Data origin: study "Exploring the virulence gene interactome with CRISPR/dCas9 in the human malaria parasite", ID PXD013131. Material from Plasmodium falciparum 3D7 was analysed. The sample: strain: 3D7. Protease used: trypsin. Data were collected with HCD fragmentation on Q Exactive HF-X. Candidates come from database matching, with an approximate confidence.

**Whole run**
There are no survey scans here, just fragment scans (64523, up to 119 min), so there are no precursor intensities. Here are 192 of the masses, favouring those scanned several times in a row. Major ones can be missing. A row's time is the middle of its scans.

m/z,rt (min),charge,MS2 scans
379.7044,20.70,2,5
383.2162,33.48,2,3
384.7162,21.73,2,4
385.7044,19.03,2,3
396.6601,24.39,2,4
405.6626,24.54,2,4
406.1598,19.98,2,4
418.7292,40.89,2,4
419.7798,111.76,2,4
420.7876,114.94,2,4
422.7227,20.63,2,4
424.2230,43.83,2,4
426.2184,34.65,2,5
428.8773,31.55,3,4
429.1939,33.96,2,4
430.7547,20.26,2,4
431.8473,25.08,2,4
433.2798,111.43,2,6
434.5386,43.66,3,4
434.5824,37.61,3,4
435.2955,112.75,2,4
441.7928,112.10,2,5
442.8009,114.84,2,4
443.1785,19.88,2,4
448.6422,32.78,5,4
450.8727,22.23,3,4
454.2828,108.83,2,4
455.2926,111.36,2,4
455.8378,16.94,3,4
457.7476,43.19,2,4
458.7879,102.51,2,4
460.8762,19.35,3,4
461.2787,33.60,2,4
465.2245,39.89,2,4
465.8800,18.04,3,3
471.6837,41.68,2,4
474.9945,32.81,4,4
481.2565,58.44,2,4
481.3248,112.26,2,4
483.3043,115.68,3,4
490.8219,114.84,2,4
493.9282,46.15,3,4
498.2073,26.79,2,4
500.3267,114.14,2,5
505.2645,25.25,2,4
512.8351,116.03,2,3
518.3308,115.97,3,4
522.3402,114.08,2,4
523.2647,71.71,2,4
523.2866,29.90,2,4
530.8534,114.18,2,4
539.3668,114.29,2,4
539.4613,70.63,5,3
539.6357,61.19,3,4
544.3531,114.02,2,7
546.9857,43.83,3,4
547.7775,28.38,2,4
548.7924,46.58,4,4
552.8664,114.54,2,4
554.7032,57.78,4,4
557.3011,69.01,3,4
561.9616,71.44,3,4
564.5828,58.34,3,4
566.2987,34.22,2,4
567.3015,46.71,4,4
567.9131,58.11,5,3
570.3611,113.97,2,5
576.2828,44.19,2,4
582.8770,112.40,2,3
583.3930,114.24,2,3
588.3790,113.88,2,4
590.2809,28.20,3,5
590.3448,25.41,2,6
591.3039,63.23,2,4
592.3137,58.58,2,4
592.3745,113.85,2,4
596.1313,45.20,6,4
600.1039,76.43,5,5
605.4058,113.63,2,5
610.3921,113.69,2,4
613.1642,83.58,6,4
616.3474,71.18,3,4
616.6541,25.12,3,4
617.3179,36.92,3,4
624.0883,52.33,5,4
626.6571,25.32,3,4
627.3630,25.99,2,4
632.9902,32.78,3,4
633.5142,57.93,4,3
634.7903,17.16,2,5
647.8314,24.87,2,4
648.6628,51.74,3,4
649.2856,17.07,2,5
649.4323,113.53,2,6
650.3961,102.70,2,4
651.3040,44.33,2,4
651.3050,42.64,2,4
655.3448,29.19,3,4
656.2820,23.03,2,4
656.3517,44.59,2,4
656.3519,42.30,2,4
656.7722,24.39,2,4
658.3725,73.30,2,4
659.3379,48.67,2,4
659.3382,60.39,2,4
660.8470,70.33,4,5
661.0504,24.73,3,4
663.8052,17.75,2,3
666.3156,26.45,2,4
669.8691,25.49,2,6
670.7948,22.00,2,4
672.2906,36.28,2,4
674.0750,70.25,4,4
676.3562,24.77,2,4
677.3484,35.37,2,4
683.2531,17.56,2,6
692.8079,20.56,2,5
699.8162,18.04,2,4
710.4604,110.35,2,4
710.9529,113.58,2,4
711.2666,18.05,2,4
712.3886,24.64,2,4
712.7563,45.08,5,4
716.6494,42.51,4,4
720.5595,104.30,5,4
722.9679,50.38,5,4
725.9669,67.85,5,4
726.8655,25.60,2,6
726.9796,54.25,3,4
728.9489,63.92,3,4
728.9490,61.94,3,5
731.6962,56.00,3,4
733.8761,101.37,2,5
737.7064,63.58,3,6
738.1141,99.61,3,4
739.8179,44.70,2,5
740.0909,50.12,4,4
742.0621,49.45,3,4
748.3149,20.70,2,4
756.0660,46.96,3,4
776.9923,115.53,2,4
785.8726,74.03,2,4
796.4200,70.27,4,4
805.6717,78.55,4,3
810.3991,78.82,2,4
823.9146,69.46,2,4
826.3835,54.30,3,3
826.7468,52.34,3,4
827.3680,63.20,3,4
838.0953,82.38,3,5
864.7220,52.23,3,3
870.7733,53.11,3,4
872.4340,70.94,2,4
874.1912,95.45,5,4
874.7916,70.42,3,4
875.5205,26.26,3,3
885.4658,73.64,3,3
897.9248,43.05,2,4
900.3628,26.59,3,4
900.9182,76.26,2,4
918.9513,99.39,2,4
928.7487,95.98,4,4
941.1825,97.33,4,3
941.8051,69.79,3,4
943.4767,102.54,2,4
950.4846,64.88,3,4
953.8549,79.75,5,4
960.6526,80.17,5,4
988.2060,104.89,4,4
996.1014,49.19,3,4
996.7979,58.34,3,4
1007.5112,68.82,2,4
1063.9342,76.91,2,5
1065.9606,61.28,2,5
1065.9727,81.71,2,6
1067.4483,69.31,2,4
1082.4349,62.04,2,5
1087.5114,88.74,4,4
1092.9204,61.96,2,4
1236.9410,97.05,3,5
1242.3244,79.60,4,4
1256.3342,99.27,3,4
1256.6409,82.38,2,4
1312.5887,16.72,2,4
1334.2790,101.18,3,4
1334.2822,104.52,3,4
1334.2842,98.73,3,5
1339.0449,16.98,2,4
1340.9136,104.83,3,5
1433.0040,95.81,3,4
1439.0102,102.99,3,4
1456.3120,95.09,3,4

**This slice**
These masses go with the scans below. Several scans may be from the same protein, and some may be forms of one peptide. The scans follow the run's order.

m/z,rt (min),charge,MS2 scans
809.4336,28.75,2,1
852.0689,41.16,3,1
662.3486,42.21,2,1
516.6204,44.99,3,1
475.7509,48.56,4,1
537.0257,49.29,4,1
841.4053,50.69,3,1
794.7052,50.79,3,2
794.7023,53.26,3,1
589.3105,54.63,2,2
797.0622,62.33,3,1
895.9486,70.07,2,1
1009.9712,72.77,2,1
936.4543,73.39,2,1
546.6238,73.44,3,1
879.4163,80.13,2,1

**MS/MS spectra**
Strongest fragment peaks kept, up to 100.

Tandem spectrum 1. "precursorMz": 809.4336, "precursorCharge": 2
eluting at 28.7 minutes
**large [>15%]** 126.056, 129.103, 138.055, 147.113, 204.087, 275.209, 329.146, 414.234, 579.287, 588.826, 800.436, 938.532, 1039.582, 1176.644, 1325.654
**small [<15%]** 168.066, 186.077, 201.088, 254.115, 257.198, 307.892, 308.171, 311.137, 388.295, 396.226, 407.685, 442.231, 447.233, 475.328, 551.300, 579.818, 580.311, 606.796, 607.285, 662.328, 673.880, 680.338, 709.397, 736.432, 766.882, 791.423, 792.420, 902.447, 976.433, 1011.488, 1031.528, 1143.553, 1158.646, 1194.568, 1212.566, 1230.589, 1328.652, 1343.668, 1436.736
Identified fragments: y1 +K (147.11), y2 +K (275.21), y3 +I (388.30), y4 +S (475.33), y6 +FN (736.43), y8 +TT (938.53), y9 +T (1039.58), y10 +H (1176.64), y10++ (588.83), y12++ +GI (673.88), y13++ +A (709.40), b2 +EA (201.09), b4 +AG (329.15), b5 +I (442.23), b6 +H (579.29), b7 +T (680.34), b11 (1143.55), b12 +S (1230.59), b13 +I (1343.67), y1-H2O (129.10), y2-H2O (257.20), y10-H2O (1158.65), y10-H2O++ (579.82), y10-NH3++ (580.31), b3-H2O (254.12), b4-H2O (311.14), b7-H2O (662.33), b10-H2O (1011.49), b12-H2O (1212.57), b12-H2O++ (606.80), b12-NH3++ (607.29), b13-H2O (1325.65), a5 (414.23), a6 (551.30), precursor-H2O++ (800.44), int. GIH (308.17)
Candidate: EAAGIHTTTFNSIKK (0.99)
Source protein: Actin-1 (ACT1, Q8I4X0)

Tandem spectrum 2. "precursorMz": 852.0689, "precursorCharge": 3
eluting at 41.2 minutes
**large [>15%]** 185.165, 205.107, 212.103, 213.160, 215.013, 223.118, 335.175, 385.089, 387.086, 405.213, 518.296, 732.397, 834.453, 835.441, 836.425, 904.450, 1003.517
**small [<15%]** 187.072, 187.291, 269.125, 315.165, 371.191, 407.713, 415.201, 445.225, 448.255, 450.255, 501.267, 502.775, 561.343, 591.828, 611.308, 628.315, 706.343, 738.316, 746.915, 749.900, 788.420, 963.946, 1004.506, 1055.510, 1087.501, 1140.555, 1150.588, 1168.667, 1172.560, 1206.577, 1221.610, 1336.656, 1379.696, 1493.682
Identified fragments: y6 (732.40), y8 +GD (904.45), y9 +V (1003.52), y10 +F (1150.59), y11 +A (1221.61), y11++ (611.31), y12 +D (1336.66), y17++ (963.95), b2 +NP (212.10), b3 +G (269.13), b6 +IM[+15.9949]V (628.32), int. KDA (315.17), int. PGIM[+15.9949] (415.20)
Candidate: NPGIM[+15.9949]VGM[+15.9949]EEKDAFVGDEAQTKR (0.90)
Source protein: Actin-1 (ACT1, Q8I4X0)

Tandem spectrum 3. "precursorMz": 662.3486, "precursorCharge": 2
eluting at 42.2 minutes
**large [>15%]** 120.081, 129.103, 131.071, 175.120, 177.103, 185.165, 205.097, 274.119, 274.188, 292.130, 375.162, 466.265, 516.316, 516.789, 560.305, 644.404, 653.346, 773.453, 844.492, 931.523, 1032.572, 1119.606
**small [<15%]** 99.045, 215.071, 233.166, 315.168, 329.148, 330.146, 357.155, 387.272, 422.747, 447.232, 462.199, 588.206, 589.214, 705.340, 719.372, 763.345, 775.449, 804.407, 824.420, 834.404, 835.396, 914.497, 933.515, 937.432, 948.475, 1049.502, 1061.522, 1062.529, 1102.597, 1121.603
Identified fragments: y1 +R (175.12), y2 +V (274.19), y3 +I (387.27), y4 +E (516.32), y6 +EK (773.45), y7 +A (844.49), y7++ (422.75), y8 +S (931.52), y8++ (466.27), y9 +T (1032.57), y9++ (516.79), y10 +S (1119.61), y10++ (560.31), b2 +GF (205.10), b3 +S (292.13), b9 (937.43), y8-NH3 (914.50), b3-H2O (274.12), b5-H2O (462.20), a2 (177.10), precursor-H2O++ (653.35), imm. F (120.08)
Candidate: GFSTSAEKEIVR (0.99)
Source protein: Actin-1 (ACT1, Q8I4X0)

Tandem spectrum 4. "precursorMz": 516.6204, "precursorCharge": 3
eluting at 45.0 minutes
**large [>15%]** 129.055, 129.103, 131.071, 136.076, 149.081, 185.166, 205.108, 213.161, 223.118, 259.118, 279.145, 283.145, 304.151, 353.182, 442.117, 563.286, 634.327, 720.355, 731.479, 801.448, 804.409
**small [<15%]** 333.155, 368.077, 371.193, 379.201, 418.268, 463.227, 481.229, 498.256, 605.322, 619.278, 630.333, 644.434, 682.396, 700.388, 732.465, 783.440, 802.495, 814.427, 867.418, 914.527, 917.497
Identified fragments: y3 +TMK (379.20), y5 +PS (563.29), y6 +A (634.33), b6 (700.39), b7 +T (801.45), b8 +L (914.53), y1-H2O (129.10), b6-H2O (682.40), b7-H2O (783.44)
Candidate: LTRDITTLAPSTMK (0.90)
Source protein: Actin-1 (ACT1, Q8I4X0)

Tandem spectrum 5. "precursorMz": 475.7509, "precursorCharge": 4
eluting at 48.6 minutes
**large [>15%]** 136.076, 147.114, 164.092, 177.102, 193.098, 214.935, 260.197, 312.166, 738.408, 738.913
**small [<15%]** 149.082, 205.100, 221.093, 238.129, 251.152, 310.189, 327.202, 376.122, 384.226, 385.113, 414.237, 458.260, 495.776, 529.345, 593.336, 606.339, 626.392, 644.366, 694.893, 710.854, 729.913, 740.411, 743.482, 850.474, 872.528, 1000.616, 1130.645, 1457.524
Identified fragments: y1 +K (147.11), y2 +I (260.20), y6 (743.48), y7 +E (872.53), y8 +K (1000.62), y11++ +SAE (644.37), y12++ +T (694.89), y13++ +S (738.41), b2 +GY (221.09), a2 (193.10), int. GF-CO (177.10), int. GF (205.10), imm. Y (136.08), y13++ M+1 (738.91)
Candidate: GYGFSTSAEKEIVRDIK (0.99)
Source protein: Actin-1 (ACT1, Q8I4X0)

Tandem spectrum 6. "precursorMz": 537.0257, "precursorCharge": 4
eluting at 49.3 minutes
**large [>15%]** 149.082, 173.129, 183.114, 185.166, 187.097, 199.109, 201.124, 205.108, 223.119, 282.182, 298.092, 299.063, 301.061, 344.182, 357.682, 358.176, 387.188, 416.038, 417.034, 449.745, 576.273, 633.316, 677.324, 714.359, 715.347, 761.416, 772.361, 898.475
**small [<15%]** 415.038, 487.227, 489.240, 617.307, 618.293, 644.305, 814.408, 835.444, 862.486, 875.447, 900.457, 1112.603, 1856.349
Identified fragments: y5 (633.32), y6 +K (761.42), y7 +H (898.48), y7++ (449.75), y9 +TI (1112.60), y14++ (835.44), b14++ (814.41)
Candidate: YSPQSIDELTIHKDITER (0.90)
Source protein: Replication factor C subunit 5, putative (PF3D7_1111100, Q8IIQ1)

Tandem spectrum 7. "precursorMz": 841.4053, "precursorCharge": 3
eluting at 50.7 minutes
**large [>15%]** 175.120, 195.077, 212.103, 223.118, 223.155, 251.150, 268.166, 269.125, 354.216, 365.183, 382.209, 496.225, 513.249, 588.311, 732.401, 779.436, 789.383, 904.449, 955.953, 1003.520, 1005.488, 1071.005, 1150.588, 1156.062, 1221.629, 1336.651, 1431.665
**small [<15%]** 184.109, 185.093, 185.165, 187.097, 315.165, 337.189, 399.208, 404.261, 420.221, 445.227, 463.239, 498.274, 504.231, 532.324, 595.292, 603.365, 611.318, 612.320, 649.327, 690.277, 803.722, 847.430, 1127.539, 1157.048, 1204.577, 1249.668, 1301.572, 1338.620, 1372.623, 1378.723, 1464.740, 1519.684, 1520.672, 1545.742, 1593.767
Relative to scan 2, the neutral mass is about 31.99 Da lighter. Shared peaks include that scan's b3, y6, y8, y9, y10, y11, y11++ and y12.
Identified fragments: y1 +R (175.12), y3 +TK (404.26), y4 +Q (532.32), y5 +A (603.37), y6 +E (732.40), y7 +D (847.43), y8 +G (904.45), y9 +V (1003.52), y10 +F (1150.59), y11 +A (1221.63), y11++ (611.32), y12 +D (1336.65), y13 +K (1464.74), y14 +E (1593.77), y17++ +GME (955.95), y18++ +V (1005.49), y19++ +M (1071.01), y20++ +I (1127.54), y21++ +G (1156.06), y22++ +P (1204.58), b2 +NP (212.10), b3 +G (269.13), b4 +I (382.21), b5 +M (513.25), b6 +V (612.32), b12 (1301.57), b13 +A (1372.62), b14 +F (1519.68), b2-NH3 (195.08), b4-NH3 (365.18), b5-NH3 (496.23), b6-NH3 (595.29), a2 (184.11), a4 (354.22), int. PGI (268.17), int. KDA (315.17), int. PGIM (399.21), int. PGIMV (498.27)
Candidate: NPGIMVGMEEKDAFVGDEAQTKR (0.99)
Source protein: Actin-1 (ACT1, Q8I4X0)

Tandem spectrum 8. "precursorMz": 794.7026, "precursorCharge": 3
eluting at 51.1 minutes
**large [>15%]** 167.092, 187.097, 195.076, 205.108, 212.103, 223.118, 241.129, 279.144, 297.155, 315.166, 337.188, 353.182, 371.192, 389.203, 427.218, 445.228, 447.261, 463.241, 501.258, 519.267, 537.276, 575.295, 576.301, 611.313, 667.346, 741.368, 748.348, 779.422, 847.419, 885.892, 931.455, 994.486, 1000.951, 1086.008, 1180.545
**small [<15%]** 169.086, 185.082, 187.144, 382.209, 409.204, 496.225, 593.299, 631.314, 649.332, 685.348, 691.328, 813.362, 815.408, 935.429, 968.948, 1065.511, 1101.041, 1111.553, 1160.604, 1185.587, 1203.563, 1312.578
Against scan 7, this peptide measures about 140.11 Da lighter. The peaks in common include that scan's b2 and b4. Shifted by that mass, divided by the ion's charge: scan 7's y17++ to 885.89 (y16++ here), y18++ to 935.43 (y17++ here), y19++ to 1000.95 (y18++ here), y21++ to 1086.01 (y20++ here).
Identified fragments: y4 (447.26), y5 +E (576.30), y6 +D (691.33), y7 +G (748.35), y8 +V (847.42), y9 +F (994.49), y10 +A (1065.51), y11 +D (1180.55), y16++ (885.89), y17++ +V (935.43), y18++ +M (1000.95), y20++ +GI (1086.01), b2 +NP (212.10), b4 +GI (382.21), y18-CH4SO++ (968.95), b2-NH3 (195.08), b5-NH3 (496.23), a3 (241.13), int. KDA (315.17)
Candidate: NPGIMVGM[+15.9949]EEKDAFVGDEAQTK (0.99)
Source protein: Actin-1 (ACT1, Q8I4X0)

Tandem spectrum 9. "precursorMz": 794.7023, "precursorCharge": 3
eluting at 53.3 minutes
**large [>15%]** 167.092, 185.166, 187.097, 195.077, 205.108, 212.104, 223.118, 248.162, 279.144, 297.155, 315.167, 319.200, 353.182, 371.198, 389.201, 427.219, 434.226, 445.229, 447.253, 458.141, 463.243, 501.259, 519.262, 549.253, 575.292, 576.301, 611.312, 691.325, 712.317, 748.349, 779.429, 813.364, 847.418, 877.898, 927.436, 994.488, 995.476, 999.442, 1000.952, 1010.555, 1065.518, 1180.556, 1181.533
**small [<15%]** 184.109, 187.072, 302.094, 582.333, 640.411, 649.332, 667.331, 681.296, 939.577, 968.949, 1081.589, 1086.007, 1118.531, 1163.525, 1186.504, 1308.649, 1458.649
The same precursor as scan 8, but 2 min later. A modification may sit on another residue here, which would move the fragments between the two sites. Recurring here: scan 8's y6, y7, y8, y9, y10, y11, y18++ and y20++.
Identified fragments: y2 +TK (248.16), y4 +AQ (447.25), y5 +E (576.30), y6 +D (691.33), y7 +G (748.35), y8 +V (847.42), y9 +F (994.49), y10 +A (1065.52), y11 +D (1180.56), y12 +K (1308.65), y16++ (877.90), y17++ +V (927.44), y18++ +M[+15.9949] (1000.95), y20++ +GI (1086.01), b2 +NP (212.10), y11-NH3 (1163.53), y18-CH4SO++ (968.95), b2-NH3 (195.08), b7-H2O (667.33), a2 (184.11), int. KDA (315.17)
Candidate: NPGIM[+15.9949]VGMEEKDAFVGDEAQTK (0.99)
Source protein: Actin-1 (ACT1, Q8I4X0)

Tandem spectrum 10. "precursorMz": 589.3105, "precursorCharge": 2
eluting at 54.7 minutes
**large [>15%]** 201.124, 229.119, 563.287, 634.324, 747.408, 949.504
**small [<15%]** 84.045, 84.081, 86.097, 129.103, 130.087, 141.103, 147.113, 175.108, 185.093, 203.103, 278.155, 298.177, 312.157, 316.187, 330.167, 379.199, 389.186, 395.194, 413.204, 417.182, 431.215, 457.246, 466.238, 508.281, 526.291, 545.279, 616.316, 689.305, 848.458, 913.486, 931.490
Relative to scan 4, the neutral mass is about 370.23 Da lighter. Shared peaks include scan 4's y3, y5 and y6. Moved by the same mass: that scan's b7 to 431.22 (b4 here).
Identified fragments: y1 +K (147.11), y2 +M (278.16), y3 +T (379.20), y4 +S (466.24), y5 +P (563.29), y6 +A (634.32), y7 +L (747.41), y8 +T (848.46), y9 +T (949.50), b2 +DI (229.12), b3 +T (330.17), b4 +T (431.22), y1-H2O (129.10), y1-NH3 (130.09), y5-H2O (545.28), y6-H2O (616.32), y9-H2O (931.49), b3-H2O (312.16), b4-H2O (413.20), b5-H2O (526.29), a2 (201.12), int. TT-CO (175.11), int. PS (185.09), int. TT (203.10), int. ITT-H2O (298.18), int. ITT (316.19), int. PSTM (417.18), imm. K-NH3 (84.08), imm. L/I (86.10)
Candidate: DITTLAPSTMK (0.99)
Source protein: Actin-1 (ACT1, Q8I4X0)

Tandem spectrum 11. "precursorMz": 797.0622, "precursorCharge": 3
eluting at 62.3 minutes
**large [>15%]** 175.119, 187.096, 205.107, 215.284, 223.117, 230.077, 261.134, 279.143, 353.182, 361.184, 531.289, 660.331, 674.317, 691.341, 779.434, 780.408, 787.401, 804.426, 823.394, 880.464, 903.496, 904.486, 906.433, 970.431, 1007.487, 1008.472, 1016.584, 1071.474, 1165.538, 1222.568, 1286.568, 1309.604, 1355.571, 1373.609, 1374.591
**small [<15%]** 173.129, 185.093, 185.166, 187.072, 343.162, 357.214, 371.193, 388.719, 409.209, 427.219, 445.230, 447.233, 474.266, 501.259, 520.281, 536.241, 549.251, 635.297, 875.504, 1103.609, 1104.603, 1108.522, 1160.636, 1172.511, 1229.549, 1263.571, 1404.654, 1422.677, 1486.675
Identified fragments: y1 +R (175.12), y3 +GE (361.18), y4 +I (474.27), y5 +G (531.29), y6 +E (660.33), y7 +Y (823.39), y8 +M[+15.9949] (970.43), y9 +T (1071.47), y9++ (536.24), y11 +GT (1229.55), y12 +G (1286.57), y13 +S (1373.61), y14 +L (1486.68), b3 +KDL (357.21), b4 +Y (520.28), b6 +GN (691.34), b7 +I (804.43), b8 +V (903.50), b9 +L (1016.58), b10 +S (1103.61), b11 +G (1160.64), y8-CH4SO (906.43), y9-CH4SO (1007.49), y10-CH4SO (1108.52), y12-CH4SO (1222.57), y13-CH4SO (1309.60), y19-NH3++ (1008.47), b6-NH3 (674.32), b7-NH3 (787.40), a8 (875.50), int. EG (187.07)
Candidate: KDLYGNIVLSGGTTM[+15.9949]YEGIGER (0.99)
Source protein: Actin-1 (ACT1, Q8I4X0)

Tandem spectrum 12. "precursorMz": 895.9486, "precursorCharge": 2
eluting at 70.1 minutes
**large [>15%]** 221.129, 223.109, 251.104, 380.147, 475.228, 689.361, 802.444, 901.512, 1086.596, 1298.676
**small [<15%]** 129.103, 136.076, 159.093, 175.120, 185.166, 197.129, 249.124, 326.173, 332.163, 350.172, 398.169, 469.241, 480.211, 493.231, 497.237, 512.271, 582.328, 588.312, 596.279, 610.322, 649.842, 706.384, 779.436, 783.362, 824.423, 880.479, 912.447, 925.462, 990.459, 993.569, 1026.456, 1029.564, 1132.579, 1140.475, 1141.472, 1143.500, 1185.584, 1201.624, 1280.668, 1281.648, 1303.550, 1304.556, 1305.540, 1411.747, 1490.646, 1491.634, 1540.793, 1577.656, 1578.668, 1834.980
Identified fragments: y1 +R (175.12), y5 (588.31), y6 +T (689.36), y7 +I (802.44), y9 +NI (1029.56), y10 +G (1086.60), y11 +D (1201.62), y12 +P (1298.68), y12++ (649.84), y13 +L (1411.75), y13++ (706.38), y14 +E (1540.79), b2 +SY (251.10), b3 +E (380.15), b4 +L (493.23), y12-H2O (1280.67), y12-NH3 (1281.65), b11-H2O (1185.58), a2 (223.11), int. LPD (326.17), int. PDGNI (497.24), int. PDGNII (610.32), imm. Y (136.08)
Candidate: SYELPDGNIITVGNE[+14.0157]R (0.35); alternatively something unlisted (0.65)
Source protein: Actin-1 (ACT1, Q8I4X0), if the peptide is right

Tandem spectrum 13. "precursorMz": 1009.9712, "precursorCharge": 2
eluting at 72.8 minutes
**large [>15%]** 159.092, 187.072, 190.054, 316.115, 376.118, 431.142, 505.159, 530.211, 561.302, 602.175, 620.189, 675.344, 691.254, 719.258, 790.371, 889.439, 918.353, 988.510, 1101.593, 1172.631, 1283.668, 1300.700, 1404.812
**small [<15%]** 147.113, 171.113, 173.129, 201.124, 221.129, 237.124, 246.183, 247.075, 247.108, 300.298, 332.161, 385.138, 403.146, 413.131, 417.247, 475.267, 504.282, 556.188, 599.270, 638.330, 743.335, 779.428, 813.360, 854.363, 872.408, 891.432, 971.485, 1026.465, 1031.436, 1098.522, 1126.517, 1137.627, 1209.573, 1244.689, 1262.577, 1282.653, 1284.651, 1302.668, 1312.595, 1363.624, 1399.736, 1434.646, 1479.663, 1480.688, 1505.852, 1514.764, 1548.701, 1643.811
Identified fragments: y1 +K (147.11), y2 +V (246.18), y4 +GN (417.25), y5 +S (504.28), y6 +G (561.30), y7 +N (675.34), y8 +D (790.37), y9 +V (889.44), y10 +V (988.51), y11 +L (1101.59), y12 +A (1172.63), y13 +Q (1300.70), b1 +[+42.0106]-M[+15.9949] (190.05), b2 +G (247.08), b3 +E (376.12), b4 +E (505.16), b5 +D (620.19), b6 +V (719.26), b8 +QA (918.35), b9 +L (1031.44), y9-NH3 (872.41), y10-NH3 (971.49), y13-NH3 (1283.67), b5-CH4SO (556.19), b5-H2O (602.18), int. GE (187.07), int. GEE (316.12), int. GEED (431.14)
Candidate: [+42.0106]-M[+15.9949]GEEDVQALVVDNGSGNVK (0.99)
Source protein: Actin-1 (ACT1, Q8I4X0)

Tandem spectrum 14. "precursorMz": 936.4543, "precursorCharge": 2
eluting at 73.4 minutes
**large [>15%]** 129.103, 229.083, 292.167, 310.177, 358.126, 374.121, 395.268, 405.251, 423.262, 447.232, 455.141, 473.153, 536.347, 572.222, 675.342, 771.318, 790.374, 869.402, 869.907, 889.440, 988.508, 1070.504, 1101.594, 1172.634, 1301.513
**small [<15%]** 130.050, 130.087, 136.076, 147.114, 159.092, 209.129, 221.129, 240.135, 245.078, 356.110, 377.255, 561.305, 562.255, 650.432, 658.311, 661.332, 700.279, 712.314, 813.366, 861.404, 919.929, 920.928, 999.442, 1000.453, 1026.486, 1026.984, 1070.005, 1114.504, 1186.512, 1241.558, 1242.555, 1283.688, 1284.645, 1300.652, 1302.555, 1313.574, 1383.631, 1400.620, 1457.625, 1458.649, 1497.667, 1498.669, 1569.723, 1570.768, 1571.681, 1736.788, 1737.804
Against scan 13, the neutral mass is about 147.03 Da lighter. The peaks in common include scan 13's y1, y6, y7, y8, y9, y10, y11 and y12. Shifted by that mass: scan 13's b3 to 229.08 (b2 here), b4 to 358.13 (b3 here), b5 to 473.15 (b4 here), b6 to 572.22 (b5 here), b8 to 771.32 (b7 here).
Identified fragments: y1 +K (147.11), y6 (561.31), y7 +N (675.34), y8 +D (790.37), y9 +V (889.44), y10 +V (988.51), y11 +L (1101.59), y12 +A (1172.63), b2 +[+42.0106]-GE (229.08), b3 +E (358.13), b4 +D (473.15), b5 +V (572.22), b6 +Q (700.28), b7 +A (771.32), y1-H2O (129.10), y1-NH3 (130.09), y7-NH3 (658.31), b4-H2O (455.14), int. ED (245.08), int. EED-H2O (356.11), int. EED (374.12)
Candidate: [+42.0106]-GEEDVQALVVDNGSGNVK (0.99)
Source protein: Actin-1 (ACT1, Q8I4X0)

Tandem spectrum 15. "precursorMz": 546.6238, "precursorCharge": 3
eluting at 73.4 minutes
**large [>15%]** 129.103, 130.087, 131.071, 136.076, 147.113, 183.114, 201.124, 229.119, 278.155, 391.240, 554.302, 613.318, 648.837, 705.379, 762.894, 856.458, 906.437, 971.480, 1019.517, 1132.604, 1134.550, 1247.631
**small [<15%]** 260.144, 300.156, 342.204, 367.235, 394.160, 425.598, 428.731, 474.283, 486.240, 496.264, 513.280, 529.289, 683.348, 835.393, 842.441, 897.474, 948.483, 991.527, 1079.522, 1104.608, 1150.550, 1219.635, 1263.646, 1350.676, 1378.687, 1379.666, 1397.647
Identified fragments: y1 +K (147.11), y2 +M (278.16), y3 +L (391.24), y4 +Y (554.30), y5 +E (683.35), y7 +LT (897.47), y10++ +GRD (613.32), y11++ +A (648.84), y12++ +L (705.38), y13++ +D (762.89), b2 +LD (229.12), b3 +L (342.20), b11 (1247.63), y1-H2O (129.10), y1-NH3 (130.09), y2-H2O (260.14), a2 (201.12), a11 (1219.64), int. DLA (300.16), int. TEY (394.16), imm. Y (136.08)
Candidate: LDLAGRDLTEYLMK (0.99)
Source protein: Actin-1 (ACT1, Q8I4X0)

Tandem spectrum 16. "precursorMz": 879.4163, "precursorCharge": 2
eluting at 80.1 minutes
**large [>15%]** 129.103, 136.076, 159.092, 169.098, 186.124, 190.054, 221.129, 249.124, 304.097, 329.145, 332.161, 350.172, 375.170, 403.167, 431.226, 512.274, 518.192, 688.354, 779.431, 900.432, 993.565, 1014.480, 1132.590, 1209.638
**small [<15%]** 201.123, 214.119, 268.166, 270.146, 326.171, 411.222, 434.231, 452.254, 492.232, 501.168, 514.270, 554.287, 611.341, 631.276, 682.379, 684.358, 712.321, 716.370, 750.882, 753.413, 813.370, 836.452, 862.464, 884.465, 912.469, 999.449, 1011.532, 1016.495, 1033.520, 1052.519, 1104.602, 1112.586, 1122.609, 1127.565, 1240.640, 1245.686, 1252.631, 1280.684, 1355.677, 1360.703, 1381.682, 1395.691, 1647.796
Identified fragments: y4 (492.23), y6 +PV (688.35), y8 +PD (900.43), y9 +N (1014.48), y10 +L (1127.57), y11 +L (1240.64), y12 +D (1355.68), b1 +[+42.0106]-M[+15.9949] (190.05), b2 +N (304.10), b3 +V (403.17), b4 +D (518.19), b5 +L (631.28), y1-H2O (129.10), b4-NH3 (501.17), a3 (375.17), int. PVE (326.17), int. NVD (329.15)
Candidate: [+42.0106]-M[+15.9949]NVDLLNPDPVEESK (0.99)
Source protein: 40S ribosomal protein S27 (PF3D7_1308300, Q8IEN2)

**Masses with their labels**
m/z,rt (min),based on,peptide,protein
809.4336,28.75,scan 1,EAAGIHTTTFNSIKK,ACT1
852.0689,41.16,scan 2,NPGIM[+15.9949]VGM[+15.9949]EEKDAFVGDEAQTKR,ACT1
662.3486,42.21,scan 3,GFSTSAEKEIVR,ACT1
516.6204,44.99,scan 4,LTRDITTLAPSTMK,ACT1
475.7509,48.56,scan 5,GYGFSTSAEKEIVRDIK,ACT1
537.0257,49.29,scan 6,YSPQSIDELTIHKDITER,"Replication factor C subunit 5, putative (Q8IIQ1)"
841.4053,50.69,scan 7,NPGIMVGMEEKDAFVGDEAQTKR,ACT1
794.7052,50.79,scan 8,NPGIMVGM[+15.9949]EEKDAFVGDEAQTK,ACT1
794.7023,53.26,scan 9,NPGIM[+15.9949]VGMEEKDAFVGDEAQTK,ACT1
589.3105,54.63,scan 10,DITTLAPSTMK,ACT1
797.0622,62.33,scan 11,KDLYGNIVLSGGTTM[+15.9949]YEGIGER,ACT1
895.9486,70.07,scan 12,SYELPDGNIITVGNE[+14.0157]R (only a guess),"ACT1, if the peptide is right"
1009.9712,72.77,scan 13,[+42.0106]-M[+15.9949]GEEDVQALVVDNGSGNVK,ACT1
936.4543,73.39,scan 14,[+42.0106]-GEEDVQALVVDNGSGNVK,ACT1
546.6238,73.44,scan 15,LDLAGRDLTEYLMK,ACT1
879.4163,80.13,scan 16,[+42.0106]-M[+15.9949]NVDLLNPDPVEESK,40S ribosomal protein S27 (Q8IEN2)

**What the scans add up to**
- Scans 1, 2, 3, 4, 5, 7, 8, 9, 10, 11, 13, 14 and 15: 11 peptides of Actin-1 (ACT1, Q8I4X0). These scans cover residues 1-19, 41-63, 179-192, 198-214, 271-285 and 292-327 of its 376 residues. Scan 12 may belong here too.